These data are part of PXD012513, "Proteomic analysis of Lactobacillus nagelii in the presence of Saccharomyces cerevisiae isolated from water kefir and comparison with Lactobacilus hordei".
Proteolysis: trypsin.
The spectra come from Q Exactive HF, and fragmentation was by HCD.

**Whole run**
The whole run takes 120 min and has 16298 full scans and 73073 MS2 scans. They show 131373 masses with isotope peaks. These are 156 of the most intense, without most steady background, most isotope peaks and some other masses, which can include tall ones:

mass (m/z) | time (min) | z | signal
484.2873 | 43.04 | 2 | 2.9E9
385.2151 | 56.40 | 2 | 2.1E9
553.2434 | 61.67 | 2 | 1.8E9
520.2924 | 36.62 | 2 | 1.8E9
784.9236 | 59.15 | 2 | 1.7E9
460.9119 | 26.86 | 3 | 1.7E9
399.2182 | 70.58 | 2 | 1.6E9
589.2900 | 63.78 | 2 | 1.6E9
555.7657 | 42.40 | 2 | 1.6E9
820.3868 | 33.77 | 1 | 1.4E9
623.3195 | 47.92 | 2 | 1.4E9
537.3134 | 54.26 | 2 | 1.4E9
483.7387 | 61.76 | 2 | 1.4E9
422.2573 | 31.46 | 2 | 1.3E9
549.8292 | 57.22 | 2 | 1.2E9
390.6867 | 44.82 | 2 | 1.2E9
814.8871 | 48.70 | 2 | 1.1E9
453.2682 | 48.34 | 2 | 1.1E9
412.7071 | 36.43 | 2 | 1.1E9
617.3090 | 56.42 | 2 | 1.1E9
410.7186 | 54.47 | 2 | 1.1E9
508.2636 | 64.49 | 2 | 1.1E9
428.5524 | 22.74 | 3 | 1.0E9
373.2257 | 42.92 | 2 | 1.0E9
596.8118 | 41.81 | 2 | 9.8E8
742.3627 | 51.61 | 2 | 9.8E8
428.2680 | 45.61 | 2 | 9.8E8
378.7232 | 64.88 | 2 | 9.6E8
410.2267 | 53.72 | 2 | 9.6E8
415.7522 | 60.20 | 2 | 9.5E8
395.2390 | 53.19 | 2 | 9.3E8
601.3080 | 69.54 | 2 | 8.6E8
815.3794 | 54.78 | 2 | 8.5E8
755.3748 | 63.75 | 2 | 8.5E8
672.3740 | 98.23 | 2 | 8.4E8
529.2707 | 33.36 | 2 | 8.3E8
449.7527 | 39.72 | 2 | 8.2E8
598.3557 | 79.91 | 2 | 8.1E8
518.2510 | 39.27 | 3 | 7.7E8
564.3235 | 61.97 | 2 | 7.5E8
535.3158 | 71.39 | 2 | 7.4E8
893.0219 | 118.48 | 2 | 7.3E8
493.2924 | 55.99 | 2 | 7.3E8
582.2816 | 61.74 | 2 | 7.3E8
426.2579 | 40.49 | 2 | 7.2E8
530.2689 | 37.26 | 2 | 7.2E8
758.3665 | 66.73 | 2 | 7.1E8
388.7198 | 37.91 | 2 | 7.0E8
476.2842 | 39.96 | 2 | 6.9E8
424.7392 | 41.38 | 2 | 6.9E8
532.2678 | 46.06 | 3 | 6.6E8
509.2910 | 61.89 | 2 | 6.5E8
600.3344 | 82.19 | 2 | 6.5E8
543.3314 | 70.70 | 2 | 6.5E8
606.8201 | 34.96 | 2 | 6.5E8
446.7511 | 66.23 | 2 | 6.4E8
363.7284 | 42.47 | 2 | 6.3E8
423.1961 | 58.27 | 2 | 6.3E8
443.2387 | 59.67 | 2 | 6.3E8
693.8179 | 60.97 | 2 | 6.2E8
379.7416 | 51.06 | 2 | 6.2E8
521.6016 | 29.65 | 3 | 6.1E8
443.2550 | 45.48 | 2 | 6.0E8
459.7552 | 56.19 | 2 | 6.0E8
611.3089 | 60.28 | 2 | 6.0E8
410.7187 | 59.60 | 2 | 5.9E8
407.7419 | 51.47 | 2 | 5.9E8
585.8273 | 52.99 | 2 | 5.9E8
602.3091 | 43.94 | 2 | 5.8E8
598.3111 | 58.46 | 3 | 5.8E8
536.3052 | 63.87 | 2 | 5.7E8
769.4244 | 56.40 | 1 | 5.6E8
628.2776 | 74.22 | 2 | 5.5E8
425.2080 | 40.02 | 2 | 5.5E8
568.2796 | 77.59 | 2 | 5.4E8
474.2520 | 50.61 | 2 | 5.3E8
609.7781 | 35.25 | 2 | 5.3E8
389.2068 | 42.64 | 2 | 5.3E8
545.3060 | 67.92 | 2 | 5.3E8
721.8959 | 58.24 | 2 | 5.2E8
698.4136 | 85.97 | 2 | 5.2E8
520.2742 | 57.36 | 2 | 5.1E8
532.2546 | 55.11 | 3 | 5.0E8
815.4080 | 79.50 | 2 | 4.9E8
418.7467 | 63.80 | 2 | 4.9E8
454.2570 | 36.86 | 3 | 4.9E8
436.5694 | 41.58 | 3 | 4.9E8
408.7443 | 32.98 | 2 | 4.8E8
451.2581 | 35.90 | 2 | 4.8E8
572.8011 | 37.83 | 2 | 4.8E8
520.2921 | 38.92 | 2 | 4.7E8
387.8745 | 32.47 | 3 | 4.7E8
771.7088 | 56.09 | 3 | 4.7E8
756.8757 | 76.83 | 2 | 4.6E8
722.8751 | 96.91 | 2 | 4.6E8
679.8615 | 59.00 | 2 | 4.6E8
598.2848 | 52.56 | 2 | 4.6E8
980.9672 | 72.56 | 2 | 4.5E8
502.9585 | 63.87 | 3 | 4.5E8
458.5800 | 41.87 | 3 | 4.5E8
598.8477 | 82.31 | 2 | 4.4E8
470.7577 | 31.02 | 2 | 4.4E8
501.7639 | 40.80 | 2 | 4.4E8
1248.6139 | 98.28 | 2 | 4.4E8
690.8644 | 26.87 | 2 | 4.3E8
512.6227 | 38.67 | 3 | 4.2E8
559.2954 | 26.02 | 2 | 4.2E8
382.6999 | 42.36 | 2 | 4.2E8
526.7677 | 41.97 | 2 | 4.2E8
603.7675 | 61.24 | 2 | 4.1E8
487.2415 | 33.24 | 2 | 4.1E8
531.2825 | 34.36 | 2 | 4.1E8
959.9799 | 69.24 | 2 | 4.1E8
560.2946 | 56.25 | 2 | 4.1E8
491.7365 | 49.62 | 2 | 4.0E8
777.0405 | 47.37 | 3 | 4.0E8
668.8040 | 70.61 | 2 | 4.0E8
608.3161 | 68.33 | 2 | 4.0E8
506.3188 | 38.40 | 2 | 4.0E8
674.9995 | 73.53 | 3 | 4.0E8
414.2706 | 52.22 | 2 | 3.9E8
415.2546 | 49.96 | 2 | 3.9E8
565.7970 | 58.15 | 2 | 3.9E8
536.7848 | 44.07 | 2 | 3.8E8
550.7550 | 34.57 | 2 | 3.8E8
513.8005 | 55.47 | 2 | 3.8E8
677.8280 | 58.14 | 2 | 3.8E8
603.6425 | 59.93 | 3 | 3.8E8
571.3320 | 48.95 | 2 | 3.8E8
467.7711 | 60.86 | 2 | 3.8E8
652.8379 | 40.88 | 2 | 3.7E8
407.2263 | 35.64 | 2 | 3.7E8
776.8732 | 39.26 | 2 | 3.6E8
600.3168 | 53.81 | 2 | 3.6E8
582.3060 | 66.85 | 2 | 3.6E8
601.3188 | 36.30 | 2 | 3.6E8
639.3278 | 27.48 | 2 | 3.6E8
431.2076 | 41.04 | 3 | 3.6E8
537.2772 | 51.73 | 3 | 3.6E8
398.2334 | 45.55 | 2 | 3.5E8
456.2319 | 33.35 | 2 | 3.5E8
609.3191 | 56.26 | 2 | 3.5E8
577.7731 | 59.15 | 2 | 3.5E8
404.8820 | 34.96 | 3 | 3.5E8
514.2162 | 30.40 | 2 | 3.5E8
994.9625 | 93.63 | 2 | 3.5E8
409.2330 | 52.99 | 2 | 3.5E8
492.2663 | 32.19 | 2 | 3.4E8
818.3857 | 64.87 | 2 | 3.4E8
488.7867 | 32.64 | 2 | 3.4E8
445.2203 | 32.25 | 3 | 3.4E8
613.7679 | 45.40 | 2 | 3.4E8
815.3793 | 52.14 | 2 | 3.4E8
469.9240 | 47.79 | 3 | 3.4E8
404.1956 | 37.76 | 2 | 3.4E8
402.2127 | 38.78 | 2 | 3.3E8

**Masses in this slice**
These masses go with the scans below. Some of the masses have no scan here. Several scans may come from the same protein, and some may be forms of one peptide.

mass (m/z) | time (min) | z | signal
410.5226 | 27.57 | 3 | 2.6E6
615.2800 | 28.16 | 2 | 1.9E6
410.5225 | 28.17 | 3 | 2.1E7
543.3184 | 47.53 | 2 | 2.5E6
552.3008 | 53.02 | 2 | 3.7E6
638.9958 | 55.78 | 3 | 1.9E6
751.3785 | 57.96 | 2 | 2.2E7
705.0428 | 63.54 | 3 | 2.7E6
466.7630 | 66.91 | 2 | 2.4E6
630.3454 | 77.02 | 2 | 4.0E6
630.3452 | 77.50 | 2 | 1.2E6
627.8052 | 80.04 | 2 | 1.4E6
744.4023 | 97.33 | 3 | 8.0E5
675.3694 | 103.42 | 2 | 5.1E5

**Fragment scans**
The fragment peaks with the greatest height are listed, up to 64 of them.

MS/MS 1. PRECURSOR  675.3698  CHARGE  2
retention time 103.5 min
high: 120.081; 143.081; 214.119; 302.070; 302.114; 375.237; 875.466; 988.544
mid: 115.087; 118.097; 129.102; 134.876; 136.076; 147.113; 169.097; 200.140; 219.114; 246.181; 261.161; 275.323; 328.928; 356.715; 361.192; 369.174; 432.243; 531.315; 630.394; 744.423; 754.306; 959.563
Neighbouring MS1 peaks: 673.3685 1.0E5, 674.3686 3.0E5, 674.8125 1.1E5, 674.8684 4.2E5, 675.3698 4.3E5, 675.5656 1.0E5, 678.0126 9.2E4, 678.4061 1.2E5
Sequence: AAAFLMNVVADVK with an M+1 precursor
Chance of being right: 99%
Source protein: Large ribosomal subunit protein bL17 (rplQ, A0A3S6QM53, Liquorilactobacillus hordei)
Marked peaks: 214.119: b3+ | 143.081: b2+ | 875.466: y8+ | 988.544: b10+ | 120.081: immonium F | 246.181: y2+ | 361.192: b4+ | 219.114: internal-AF | 630.394: y6+ | 744.423: y7+ | 531.315: y5+ | 115.087: a2+ | 432.243: y4+ | 147.113: y1+ | 261.161: internal-FL | 129.102: y1-H2O+

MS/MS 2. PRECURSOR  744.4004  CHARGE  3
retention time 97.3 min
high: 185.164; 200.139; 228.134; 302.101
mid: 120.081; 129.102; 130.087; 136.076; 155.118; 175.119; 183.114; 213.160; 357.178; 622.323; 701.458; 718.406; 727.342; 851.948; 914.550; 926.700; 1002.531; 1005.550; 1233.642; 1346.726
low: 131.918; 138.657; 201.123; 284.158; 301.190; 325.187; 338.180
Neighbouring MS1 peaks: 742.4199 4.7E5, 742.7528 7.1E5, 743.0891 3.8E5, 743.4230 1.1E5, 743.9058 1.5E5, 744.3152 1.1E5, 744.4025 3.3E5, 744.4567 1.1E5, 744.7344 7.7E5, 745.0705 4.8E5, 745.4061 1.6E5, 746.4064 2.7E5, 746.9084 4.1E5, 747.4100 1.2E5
Sequence: NLSTIENIINNSSLSENIKK
Chance of being right: 90%
Source protein: Pyridinium-3,5-bisthiocarboxylic acid mononucleotide nickel insertion protein (larC, A0A3Q8CKK6, Liquorilactobacillus hordei)
Marked peaks: 200.139: a2+ | 228.134: b2+ | 1002.531: y18++ | 183.114: internal-LS-H2O | 1346.726: y12+ | 1233.642: y11+ | 129.102: y1-H2O+ | 357.178: internal-IEN | 1005.550: y9+ | 718.406: y6+ | 851.948: y15++ | 130.087: y1-NH3+ | 201.123: internal-LS

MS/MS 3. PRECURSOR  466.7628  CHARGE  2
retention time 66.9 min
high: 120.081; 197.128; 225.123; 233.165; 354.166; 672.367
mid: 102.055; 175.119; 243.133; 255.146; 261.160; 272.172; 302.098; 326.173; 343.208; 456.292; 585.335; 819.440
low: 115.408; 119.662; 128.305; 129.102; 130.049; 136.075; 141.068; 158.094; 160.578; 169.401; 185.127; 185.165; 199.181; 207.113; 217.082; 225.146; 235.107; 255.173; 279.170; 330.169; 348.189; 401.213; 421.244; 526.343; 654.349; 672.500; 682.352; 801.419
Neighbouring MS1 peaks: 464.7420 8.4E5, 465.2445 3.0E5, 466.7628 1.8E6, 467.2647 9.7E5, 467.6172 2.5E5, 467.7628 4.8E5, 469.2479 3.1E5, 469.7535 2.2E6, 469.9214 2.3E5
Sequence: LFSELAPR
Chance of being right: 98%
Source protein: Large ribosomal subunit protein bL17 (rplQ, A0A3S6QM53, Liquorilactobacillus hordei)
Marked peaks: 672.367: y6+ | 233.165: a2+ | 120.081: immonium F | 225.123: internal-EL-H2O | 102.055: immonium E | 456.292: y4+ | 819.440: y7+ | 261.160: b2+ | 343.208: y3+ | 585.335: y5+ | 255.146: y2-NH3+ | 243.133: internal-EL | 272.172: y2+ | 175.119: y1+ | 217.082: internal-SE | 207.113: internal-FS-CO | 185.127: internal-LA | 348.189: b3+ | 801.419: y7-H2O+ | 401.213: y7-H2O++ | 235.107: internal-FS | 158.094: y1-NH3+

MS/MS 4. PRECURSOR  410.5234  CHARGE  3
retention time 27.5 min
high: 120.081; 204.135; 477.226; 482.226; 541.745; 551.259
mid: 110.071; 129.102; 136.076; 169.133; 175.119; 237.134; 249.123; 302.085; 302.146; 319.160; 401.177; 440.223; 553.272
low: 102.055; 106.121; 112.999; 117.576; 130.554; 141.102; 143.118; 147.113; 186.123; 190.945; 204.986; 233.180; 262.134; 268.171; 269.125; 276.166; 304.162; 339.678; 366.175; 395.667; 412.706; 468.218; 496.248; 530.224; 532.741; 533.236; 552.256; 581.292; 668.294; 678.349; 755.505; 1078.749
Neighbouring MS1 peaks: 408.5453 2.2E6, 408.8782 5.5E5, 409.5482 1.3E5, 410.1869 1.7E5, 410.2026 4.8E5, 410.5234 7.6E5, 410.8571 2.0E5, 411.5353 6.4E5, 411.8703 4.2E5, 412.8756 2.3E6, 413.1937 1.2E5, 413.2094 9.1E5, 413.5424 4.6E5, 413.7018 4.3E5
Sequence: FEERN[+0.9840]GGYTR
Chance of being right: 99%
Source protein: Large ribosomal subunit protein bL17 (rplQ, A0A3S6QM53, Liquorilactobacillus hordei)
Marked peaks: 120.081: immonium F | 541.745: y9++ | 477.226: y8++ | 553.272: y5+ | 136.076: immonium Y | 249.123: a2+ | 175.119: y1+ | 401.177: internal-ERN[+0.9840] | 668.294: y6+ | 276.166: y2+ | 532.741: y9-H2O++ | 468.218: y8-H2O++ | 412.706: y7++ | 496.248: y4+ | 533.236: y9-NH3++ | 102.055: immonium E

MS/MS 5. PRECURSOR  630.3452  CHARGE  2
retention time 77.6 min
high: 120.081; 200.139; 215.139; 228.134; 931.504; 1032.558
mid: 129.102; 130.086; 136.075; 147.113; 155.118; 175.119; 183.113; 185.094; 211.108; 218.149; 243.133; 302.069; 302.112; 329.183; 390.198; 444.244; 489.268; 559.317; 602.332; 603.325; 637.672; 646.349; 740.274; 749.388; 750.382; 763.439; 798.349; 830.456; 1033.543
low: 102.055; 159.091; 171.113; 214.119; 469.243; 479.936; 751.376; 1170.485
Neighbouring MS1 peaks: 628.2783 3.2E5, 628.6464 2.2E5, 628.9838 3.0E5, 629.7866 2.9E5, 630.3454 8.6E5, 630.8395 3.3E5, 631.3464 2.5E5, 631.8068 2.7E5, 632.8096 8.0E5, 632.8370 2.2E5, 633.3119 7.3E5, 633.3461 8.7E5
Sequence: NLTTDLLVNEK
Chance of being right: 99%
Source protein: Large ribosomal subunit protein bL17 (rplQ, A0A3S6QM53, Liquorilactobacillus hordei)
Marked peaks: 200.139: a2+ | 215.139: internal-LT | 1032.558: y9+ | 228.134: b2+ | 931.504: y8+ | 390.198: y3+ | 129.102: y1-H2O+ | 830.456: y7+ | 147.113: y1+ | 489.268: y4+ | 130.086: y1-NH3+ | 329.183: b3+ | 211.108: b2-NH3+ | 214.119: internal-VN | 102.055: immonium E

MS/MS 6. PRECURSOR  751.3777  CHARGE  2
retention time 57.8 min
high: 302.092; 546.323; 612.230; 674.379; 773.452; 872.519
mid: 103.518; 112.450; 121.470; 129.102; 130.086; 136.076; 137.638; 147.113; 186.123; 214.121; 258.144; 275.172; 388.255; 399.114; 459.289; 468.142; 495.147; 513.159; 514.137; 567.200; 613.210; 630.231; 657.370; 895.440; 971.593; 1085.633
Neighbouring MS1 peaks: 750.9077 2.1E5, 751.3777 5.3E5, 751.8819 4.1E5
Sequence: EDGDNVVVQSALQK
Chance of being right: 99%
Source protein: Large ribosomal subunit protein bL17 (rplQ, A0A3S6QM53, Liquorilactobacillus hordei)
Marked peaks: 872.519: y8+ | 773.452: y7+ | 674.379: y6+ | 612.230: b6-H2O+ | 546.323: y5+ | 513.159: b5-H2O+ | 613.210: b6-NH3+ | 388.255: y3+ | 186.123: internal-NV-CO | 459.289: y4+ | 130.086: y1-NH3+ | 147.113: y1+ | 630.231: b6+ | 971.593: y9+ | 258.144: y2-NH3+ | 514.137: b5-NH3+ | 275.172: y2+ | 214.121: internal-NV | 129.102: y1-H2O+ | 399.114: b4-H2O+ | 1085.633: y10+

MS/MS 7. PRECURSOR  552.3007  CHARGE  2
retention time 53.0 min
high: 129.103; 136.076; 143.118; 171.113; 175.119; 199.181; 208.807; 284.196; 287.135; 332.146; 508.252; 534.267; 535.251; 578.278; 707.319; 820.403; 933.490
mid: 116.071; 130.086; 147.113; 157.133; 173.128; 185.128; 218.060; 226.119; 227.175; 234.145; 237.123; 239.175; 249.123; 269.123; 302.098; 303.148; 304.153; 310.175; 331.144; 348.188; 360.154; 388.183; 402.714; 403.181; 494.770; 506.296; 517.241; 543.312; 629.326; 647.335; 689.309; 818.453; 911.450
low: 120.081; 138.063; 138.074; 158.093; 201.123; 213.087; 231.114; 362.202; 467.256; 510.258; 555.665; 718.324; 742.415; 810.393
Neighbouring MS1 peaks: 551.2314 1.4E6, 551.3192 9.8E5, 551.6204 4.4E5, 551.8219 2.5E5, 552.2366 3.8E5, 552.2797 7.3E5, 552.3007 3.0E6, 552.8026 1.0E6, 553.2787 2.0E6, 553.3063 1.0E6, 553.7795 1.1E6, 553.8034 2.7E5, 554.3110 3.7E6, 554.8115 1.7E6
Sequence: GILLESEQSK
Chance of being right: 99%
Source protein: Pyridinium-3,5-bisthiocarboxylic acid mononucleotide nickel insertion protein (larC, A0A3Q8CKK6, Liquorilactobacillus hordei)
Marked peaks: 707.319: y6+ | 820.403: y7+ | 143.118: a2+ | 284.196: b3+ | 933.490: y8+ | 171.113: b2+ | 129.103: y1-H2O+ | 578.278: y5+ | 147.113: y1+ | 689.309: y6-H2O+ | 234.145: y2+ | 130.086: y1-NH3+ | 362.202: y3+

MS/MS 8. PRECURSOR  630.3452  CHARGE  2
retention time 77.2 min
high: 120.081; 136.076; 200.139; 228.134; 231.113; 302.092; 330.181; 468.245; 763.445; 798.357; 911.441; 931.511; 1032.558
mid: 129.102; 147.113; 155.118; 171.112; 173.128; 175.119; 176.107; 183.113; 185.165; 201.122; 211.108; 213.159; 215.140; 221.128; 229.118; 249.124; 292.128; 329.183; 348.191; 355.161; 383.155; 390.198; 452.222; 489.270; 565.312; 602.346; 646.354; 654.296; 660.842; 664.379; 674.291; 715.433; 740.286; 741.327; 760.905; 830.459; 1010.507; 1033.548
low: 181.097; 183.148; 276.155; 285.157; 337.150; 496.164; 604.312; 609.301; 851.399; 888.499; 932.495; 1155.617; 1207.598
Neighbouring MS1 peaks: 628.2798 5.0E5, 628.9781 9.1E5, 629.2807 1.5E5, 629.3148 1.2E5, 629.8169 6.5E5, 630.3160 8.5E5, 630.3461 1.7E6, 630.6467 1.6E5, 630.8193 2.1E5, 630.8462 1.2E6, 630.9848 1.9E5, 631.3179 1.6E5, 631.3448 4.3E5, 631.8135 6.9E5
Same precursor as scan 5 and at about the same time. Shared peaks include scan 5's b2+, b3+, y1+, y3+, y4+, y7+, y8+ and y9+.
Sequence: NLTTDLLVNEK
Chance of being right: 99%
Source protein: Large ribosomal subunit protein bL17 (rplQ, A0A3S6QM53, Liquorilactobacillus hordei)
Marked peaks: 200.139: a2+ | 1032.558: y9+ | 228.134: b2+ | 931.511: y8+ | 390.198: y3+ | 489.270: y4+ | 830.459: y7+ | 715.433: y6+ | 329.183: b3+ | 602.346: y5+ | 129.102: y1-H2O+ | 147.113: y1+ | 211.108: b2-NH3+ | 276.155: y2+

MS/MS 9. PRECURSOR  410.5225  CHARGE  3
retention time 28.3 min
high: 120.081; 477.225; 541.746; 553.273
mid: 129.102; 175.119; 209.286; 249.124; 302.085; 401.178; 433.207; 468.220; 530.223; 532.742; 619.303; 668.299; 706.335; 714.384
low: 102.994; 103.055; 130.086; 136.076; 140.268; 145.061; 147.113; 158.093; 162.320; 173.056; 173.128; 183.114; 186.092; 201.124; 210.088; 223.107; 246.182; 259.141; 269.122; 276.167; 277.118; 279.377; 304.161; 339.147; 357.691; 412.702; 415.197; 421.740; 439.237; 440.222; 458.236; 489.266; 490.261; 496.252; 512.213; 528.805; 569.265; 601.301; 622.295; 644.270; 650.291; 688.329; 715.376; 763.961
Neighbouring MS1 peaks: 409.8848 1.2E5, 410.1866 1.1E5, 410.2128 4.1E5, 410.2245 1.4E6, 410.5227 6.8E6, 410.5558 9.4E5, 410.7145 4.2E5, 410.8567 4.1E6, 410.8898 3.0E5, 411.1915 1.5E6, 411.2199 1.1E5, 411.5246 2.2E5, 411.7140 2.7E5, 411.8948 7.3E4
The same precursor as scan 4. Shared peaks include that scan's y1+, y2+, y4+, y5+, y6+, y7++, y8++ and y9++.
Sequence: FEERN[+0.9840]GGYTR
Chance of being right: 99%
Source protein: Large ribosomal subunit protein bL17 (rplQ, A0A3S6QM53, Liquorilactobacillus hordei)
Marked peaks: 120.081: immonium F | 541.746: y9++ | 477.225: y8++ | 553.273: y5+ | 249.124: a2+ | 530.223: internal-EERN[+0.9840] | 532.742: y9-H2O++ | 401.178: internal-ERN[+0.9840] | 175.119: y1+ | 668.299: y6+ | 468.220: y8-H2O++ | 276.167: y2+ | 136.076: immonium Y | 277.118: b2+ | 158.093: y1-NH3+ | 496.252: y4+ | 412.702: y7++ | 173.056: internal-N[+0.9840]G | 415.197: internal-EER | 650.291: y6-H2O+ | 339.147: b5++ | 145.061: internal-N[+0.9840]G-CO | 259.141: y2-NH3+

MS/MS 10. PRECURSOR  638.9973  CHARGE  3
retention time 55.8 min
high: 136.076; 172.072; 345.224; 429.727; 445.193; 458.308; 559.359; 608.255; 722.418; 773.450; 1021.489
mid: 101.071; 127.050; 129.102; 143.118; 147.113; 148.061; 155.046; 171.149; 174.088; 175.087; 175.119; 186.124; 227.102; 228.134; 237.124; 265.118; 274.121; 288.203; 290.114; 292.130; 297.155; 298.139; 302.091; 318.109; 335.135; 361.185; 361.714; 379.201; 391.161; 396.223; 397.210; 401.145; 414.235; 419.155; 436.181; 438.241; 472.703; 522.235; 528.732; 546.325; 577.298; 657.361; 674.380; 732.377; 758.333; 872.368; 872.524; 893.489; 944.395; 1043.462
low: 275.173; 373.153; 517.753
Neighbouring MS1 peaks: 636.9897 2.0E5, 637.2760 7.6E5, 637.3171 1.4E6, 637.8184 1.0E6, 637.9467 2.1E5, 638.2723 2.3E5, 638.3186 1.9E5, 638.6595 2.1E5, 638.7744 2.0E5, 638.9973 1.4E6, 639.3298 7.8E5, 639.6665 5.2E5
Relative to scan 6, the neutral mass is about 413.23 Da heavier. Recurring here: scan 6's y1+, y2+, y5+, y6+, y7+ and y8+. Moved by the same mass: that scan's b6+ to 1043.462 (b10+ here).
Sequence: ADVKEDGDNVVVQSALQK
Chance of being right: 85%
Alternative assignments: another sequence or form - 15%
Source protein: Large ribosomal subunit protein bL17 (rplQ, A0A3S6QM53, Liquorilactobacillus hordei)
Marked peaks: 773.450: y7+ | 944.395: b9+ | 674.380: y6+ | 396.223: b4-H2O+ | 872.524: y8+ | 546.325: y5+ | 414.235: b4+ | 1043.462: b10+ | 657.361: y6-NH3+ | 397.210: b4-NH3+ | 147.113: y1+ | 472.703: b9++ | 101.071: immonium Q | 129.102: y1-H2O+ | 522.235: b10++ | 275.173: y2+

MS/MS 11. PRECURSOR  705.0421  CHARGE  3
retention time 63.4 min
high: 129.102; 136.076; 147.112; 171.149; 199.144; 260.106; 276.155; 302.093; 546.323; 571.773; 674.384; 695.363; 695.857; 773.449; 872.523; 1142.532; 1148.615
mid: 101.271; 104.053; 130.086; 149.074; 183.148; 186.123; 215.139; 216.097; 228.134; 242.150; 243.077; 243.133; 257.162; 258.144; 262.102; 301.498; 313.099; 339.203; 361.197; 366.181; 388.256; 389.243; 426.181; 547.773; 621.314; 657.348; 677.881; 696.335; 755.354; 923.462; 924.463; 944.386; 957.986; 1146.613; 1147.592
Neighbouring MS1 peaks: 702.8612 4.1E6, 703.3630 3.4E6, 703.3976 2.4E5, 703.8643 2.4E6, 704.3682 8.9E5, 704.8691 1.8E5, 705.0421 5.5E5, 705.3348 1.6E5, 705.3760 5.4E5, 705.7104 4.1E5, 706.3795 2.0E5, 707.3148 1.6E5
Relative to scan 10, the neutral mass is about 198.13 Da heavier. Recurring here: that scan's y1+, y5+, y6+, y7+ and y8+. Shifted by that mass, divided by the ion's charge: that scan's b9+ to 1142.532 (b11+ here), b9++ to 571.773 (b11++ here).
Sequence: VVADVKEDGDNVVVQSALQK
Chance of being right: 90%
Source protein: Large ribosomal subunit protein bL17 (rplQ, A0A3S6QM53, Liquorilactobacillus hordei)
Marked peaks: 171.149: a2+ | 773.449: y7+ | 872.523: y8+ | 674.384: y6+ | 147.112: y1+ | 199.144: b2+ | 546.323: y5+ | 129.102: y1-H2O+ | 571.773: b11++ | 1142.532: b11+ | 957.986: y18++ | 258.144: y2-NH3+ | 130.086: y1-NH3+ | 216.097: internal-QS | 388.256: y3+ | 657.348: y6-NH3+ | 257.162: y2-H2O+ | 242.150: internal-LQ | 228.134: internal-VQ

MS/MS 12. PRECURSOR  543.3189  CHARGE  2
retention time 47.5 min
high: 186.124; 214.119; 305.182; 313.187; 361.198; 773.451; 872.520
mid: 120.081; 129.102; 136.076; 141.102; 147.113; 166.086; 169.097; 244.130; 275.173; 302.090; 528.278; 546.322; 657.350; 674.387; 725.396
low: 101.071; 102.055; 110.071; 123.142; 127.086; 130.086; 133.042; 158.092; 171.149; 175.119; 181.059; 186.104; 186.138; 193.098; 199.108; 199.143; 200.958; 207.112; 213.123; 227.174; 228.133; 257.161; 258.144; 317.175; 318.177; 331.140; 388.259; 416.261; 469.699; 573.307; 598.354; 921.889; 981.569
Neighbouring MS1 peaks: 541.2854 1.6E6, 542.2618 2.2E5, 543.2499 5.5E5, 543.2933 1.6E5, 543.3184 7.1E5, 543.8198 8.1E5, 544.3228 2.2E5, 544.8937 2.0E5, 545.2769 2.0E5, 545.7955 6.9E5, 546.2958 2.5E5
Compared with scan 6, the neutral mass is about 416.12 Da lighter. The peaks in common include scan 6's y1+, y2+, y3+, y5+, y6+, y7+ and y8+. Shifted by that mass: scan 6's b6+ to 214.119 (b2+ here).
Sequence: NVVVQSALQK
Chance of being right: 99%
Source protein: Large ribosomal subunit protein bL17 (rplQ, A0A3S6QM53, Liquorilactobacillus hordei)
Marked peaks: 186.124: a2+ | 214.119: b2+ | 872.520: y8+ | 773.451: y7+ | 313.187: b3+ | 674.387: y6+ | 129.102: y1-H2O+ | 147.113: y1+ | 546.322: y5+ | 657.350: y6-NH3+ | 275.173: y2+ | 171.149: internal-VV-CO | 130.086: y1-NH3+ | 228.133: internal-VQ | 388.259: y3+ | 257.161: y2-H2O+ | 258.144: y2-NH3+ | 101.071: immonium Q | 199.143: internal-VV

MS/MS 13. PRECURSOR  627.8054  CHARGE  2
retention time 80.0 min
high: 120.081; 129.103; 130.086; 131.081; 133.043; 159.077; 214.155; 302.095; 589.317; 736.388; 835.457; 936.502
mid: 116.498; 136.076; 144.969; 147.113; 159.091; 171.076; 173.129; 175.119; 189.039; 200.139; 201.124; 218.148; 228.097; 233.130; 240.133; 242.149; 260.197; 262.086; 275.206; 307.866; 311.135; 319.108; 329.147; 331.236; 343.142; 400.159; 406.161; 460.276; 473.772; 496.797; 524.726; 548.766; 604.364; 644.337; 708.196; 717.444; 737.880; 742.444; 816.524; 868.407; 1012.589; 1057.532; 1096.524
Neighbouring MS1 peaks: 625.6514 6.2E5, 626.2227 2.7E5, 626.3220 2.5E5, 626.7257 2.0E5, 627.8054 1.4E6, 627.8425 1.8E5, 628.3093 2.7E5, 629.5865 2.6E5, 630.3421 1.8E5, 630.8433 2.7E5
Sequence: SAC[+57.0215]TVFEEIAK
Chance of being right: 99%
Source protein: Pyridinium-3,5-bisthiocarboxylic acid mononucleotide nickel insertion protein (larC, A0A3Q8CKK6, Liquorilactobacillus hordei)
Marked peaks: 133.043: immonium C(cam) | 736.388: y6+ | 936.502: y8+ | 131.081: a2+ | 835.457: y7+ | 129.103: y1-H2O+ | 120.081: immonium F | 589.317: y5+ | 159.077: b2+ | 130.086: y1-NH3+ | 262.086: internal-C[+57.0215]T | 319.108: b3+ | 147.113: y1+ | 1096.524: y9+ | 218.148: y2+ | 331.236: y3+ | 201.124: y2-NH3+ | 460.276: y4+ | 406.161: internal-FEE | 548.766: y9++ | 200.139: y2-H2O+

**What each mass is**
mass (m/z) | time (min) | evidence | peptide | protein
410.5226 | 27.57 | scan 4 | FEERN[+0.9840]GGYTR | rplQ
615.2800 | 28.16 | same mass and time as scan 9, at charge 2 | FEERN[+0.9840]GGYTR | rplQ
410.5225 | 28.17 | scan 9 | FEERN[+0.9840]GGYTR | rplQ
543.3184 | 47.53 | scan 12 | NVVVQSALQK | rplQ
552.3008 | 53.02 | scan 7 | GILLESEQSK | larC
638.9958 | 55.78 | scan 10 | ADVKEDGDNVVVQSALQK | rplQ
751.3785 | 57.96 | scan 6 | EDGDNVVVQSALQK | rplQ
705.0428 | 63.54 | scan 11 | VVADVKEDGDNVVVQSALQK | rplQ
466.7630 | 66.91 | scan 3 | LFSELAPR | rplQ
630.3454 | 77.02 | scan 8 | NLTTDLLVNEK | rplQ
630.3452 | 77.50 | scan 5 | NLTTDLLVNEK | rplQ
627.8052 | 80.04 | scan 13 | SAC[+57.0215]TVFEEIAK | larC
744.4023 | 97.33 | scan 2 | NLSTIENIINNSSLSENIKK | larC
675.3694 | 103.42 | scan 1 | AAAFLMNVVADVK with an M+1 precursor | rplQ

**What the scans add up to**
- Scans 1, 3, 4, 5, 6, 8, 9, 10, 11 and 12: 8 peptides of Large ribosomal subunit protein bL17 (rplQ, A0A3S6QM53, Liquorilactobacillus hordei). These scans cover residues 19-29 and 62-106 of its 127 residues.
- Scans 2, 7 and 13: 3 peptides of Pyridinium-3,5-bisthiocarboxylic acid mononucleotide nickel insertion protein (larC, A0A3Q8CKK6, Liquorilactobacillus hordei). These scans cover residues 86-116 and 250-259 of its 412 residues.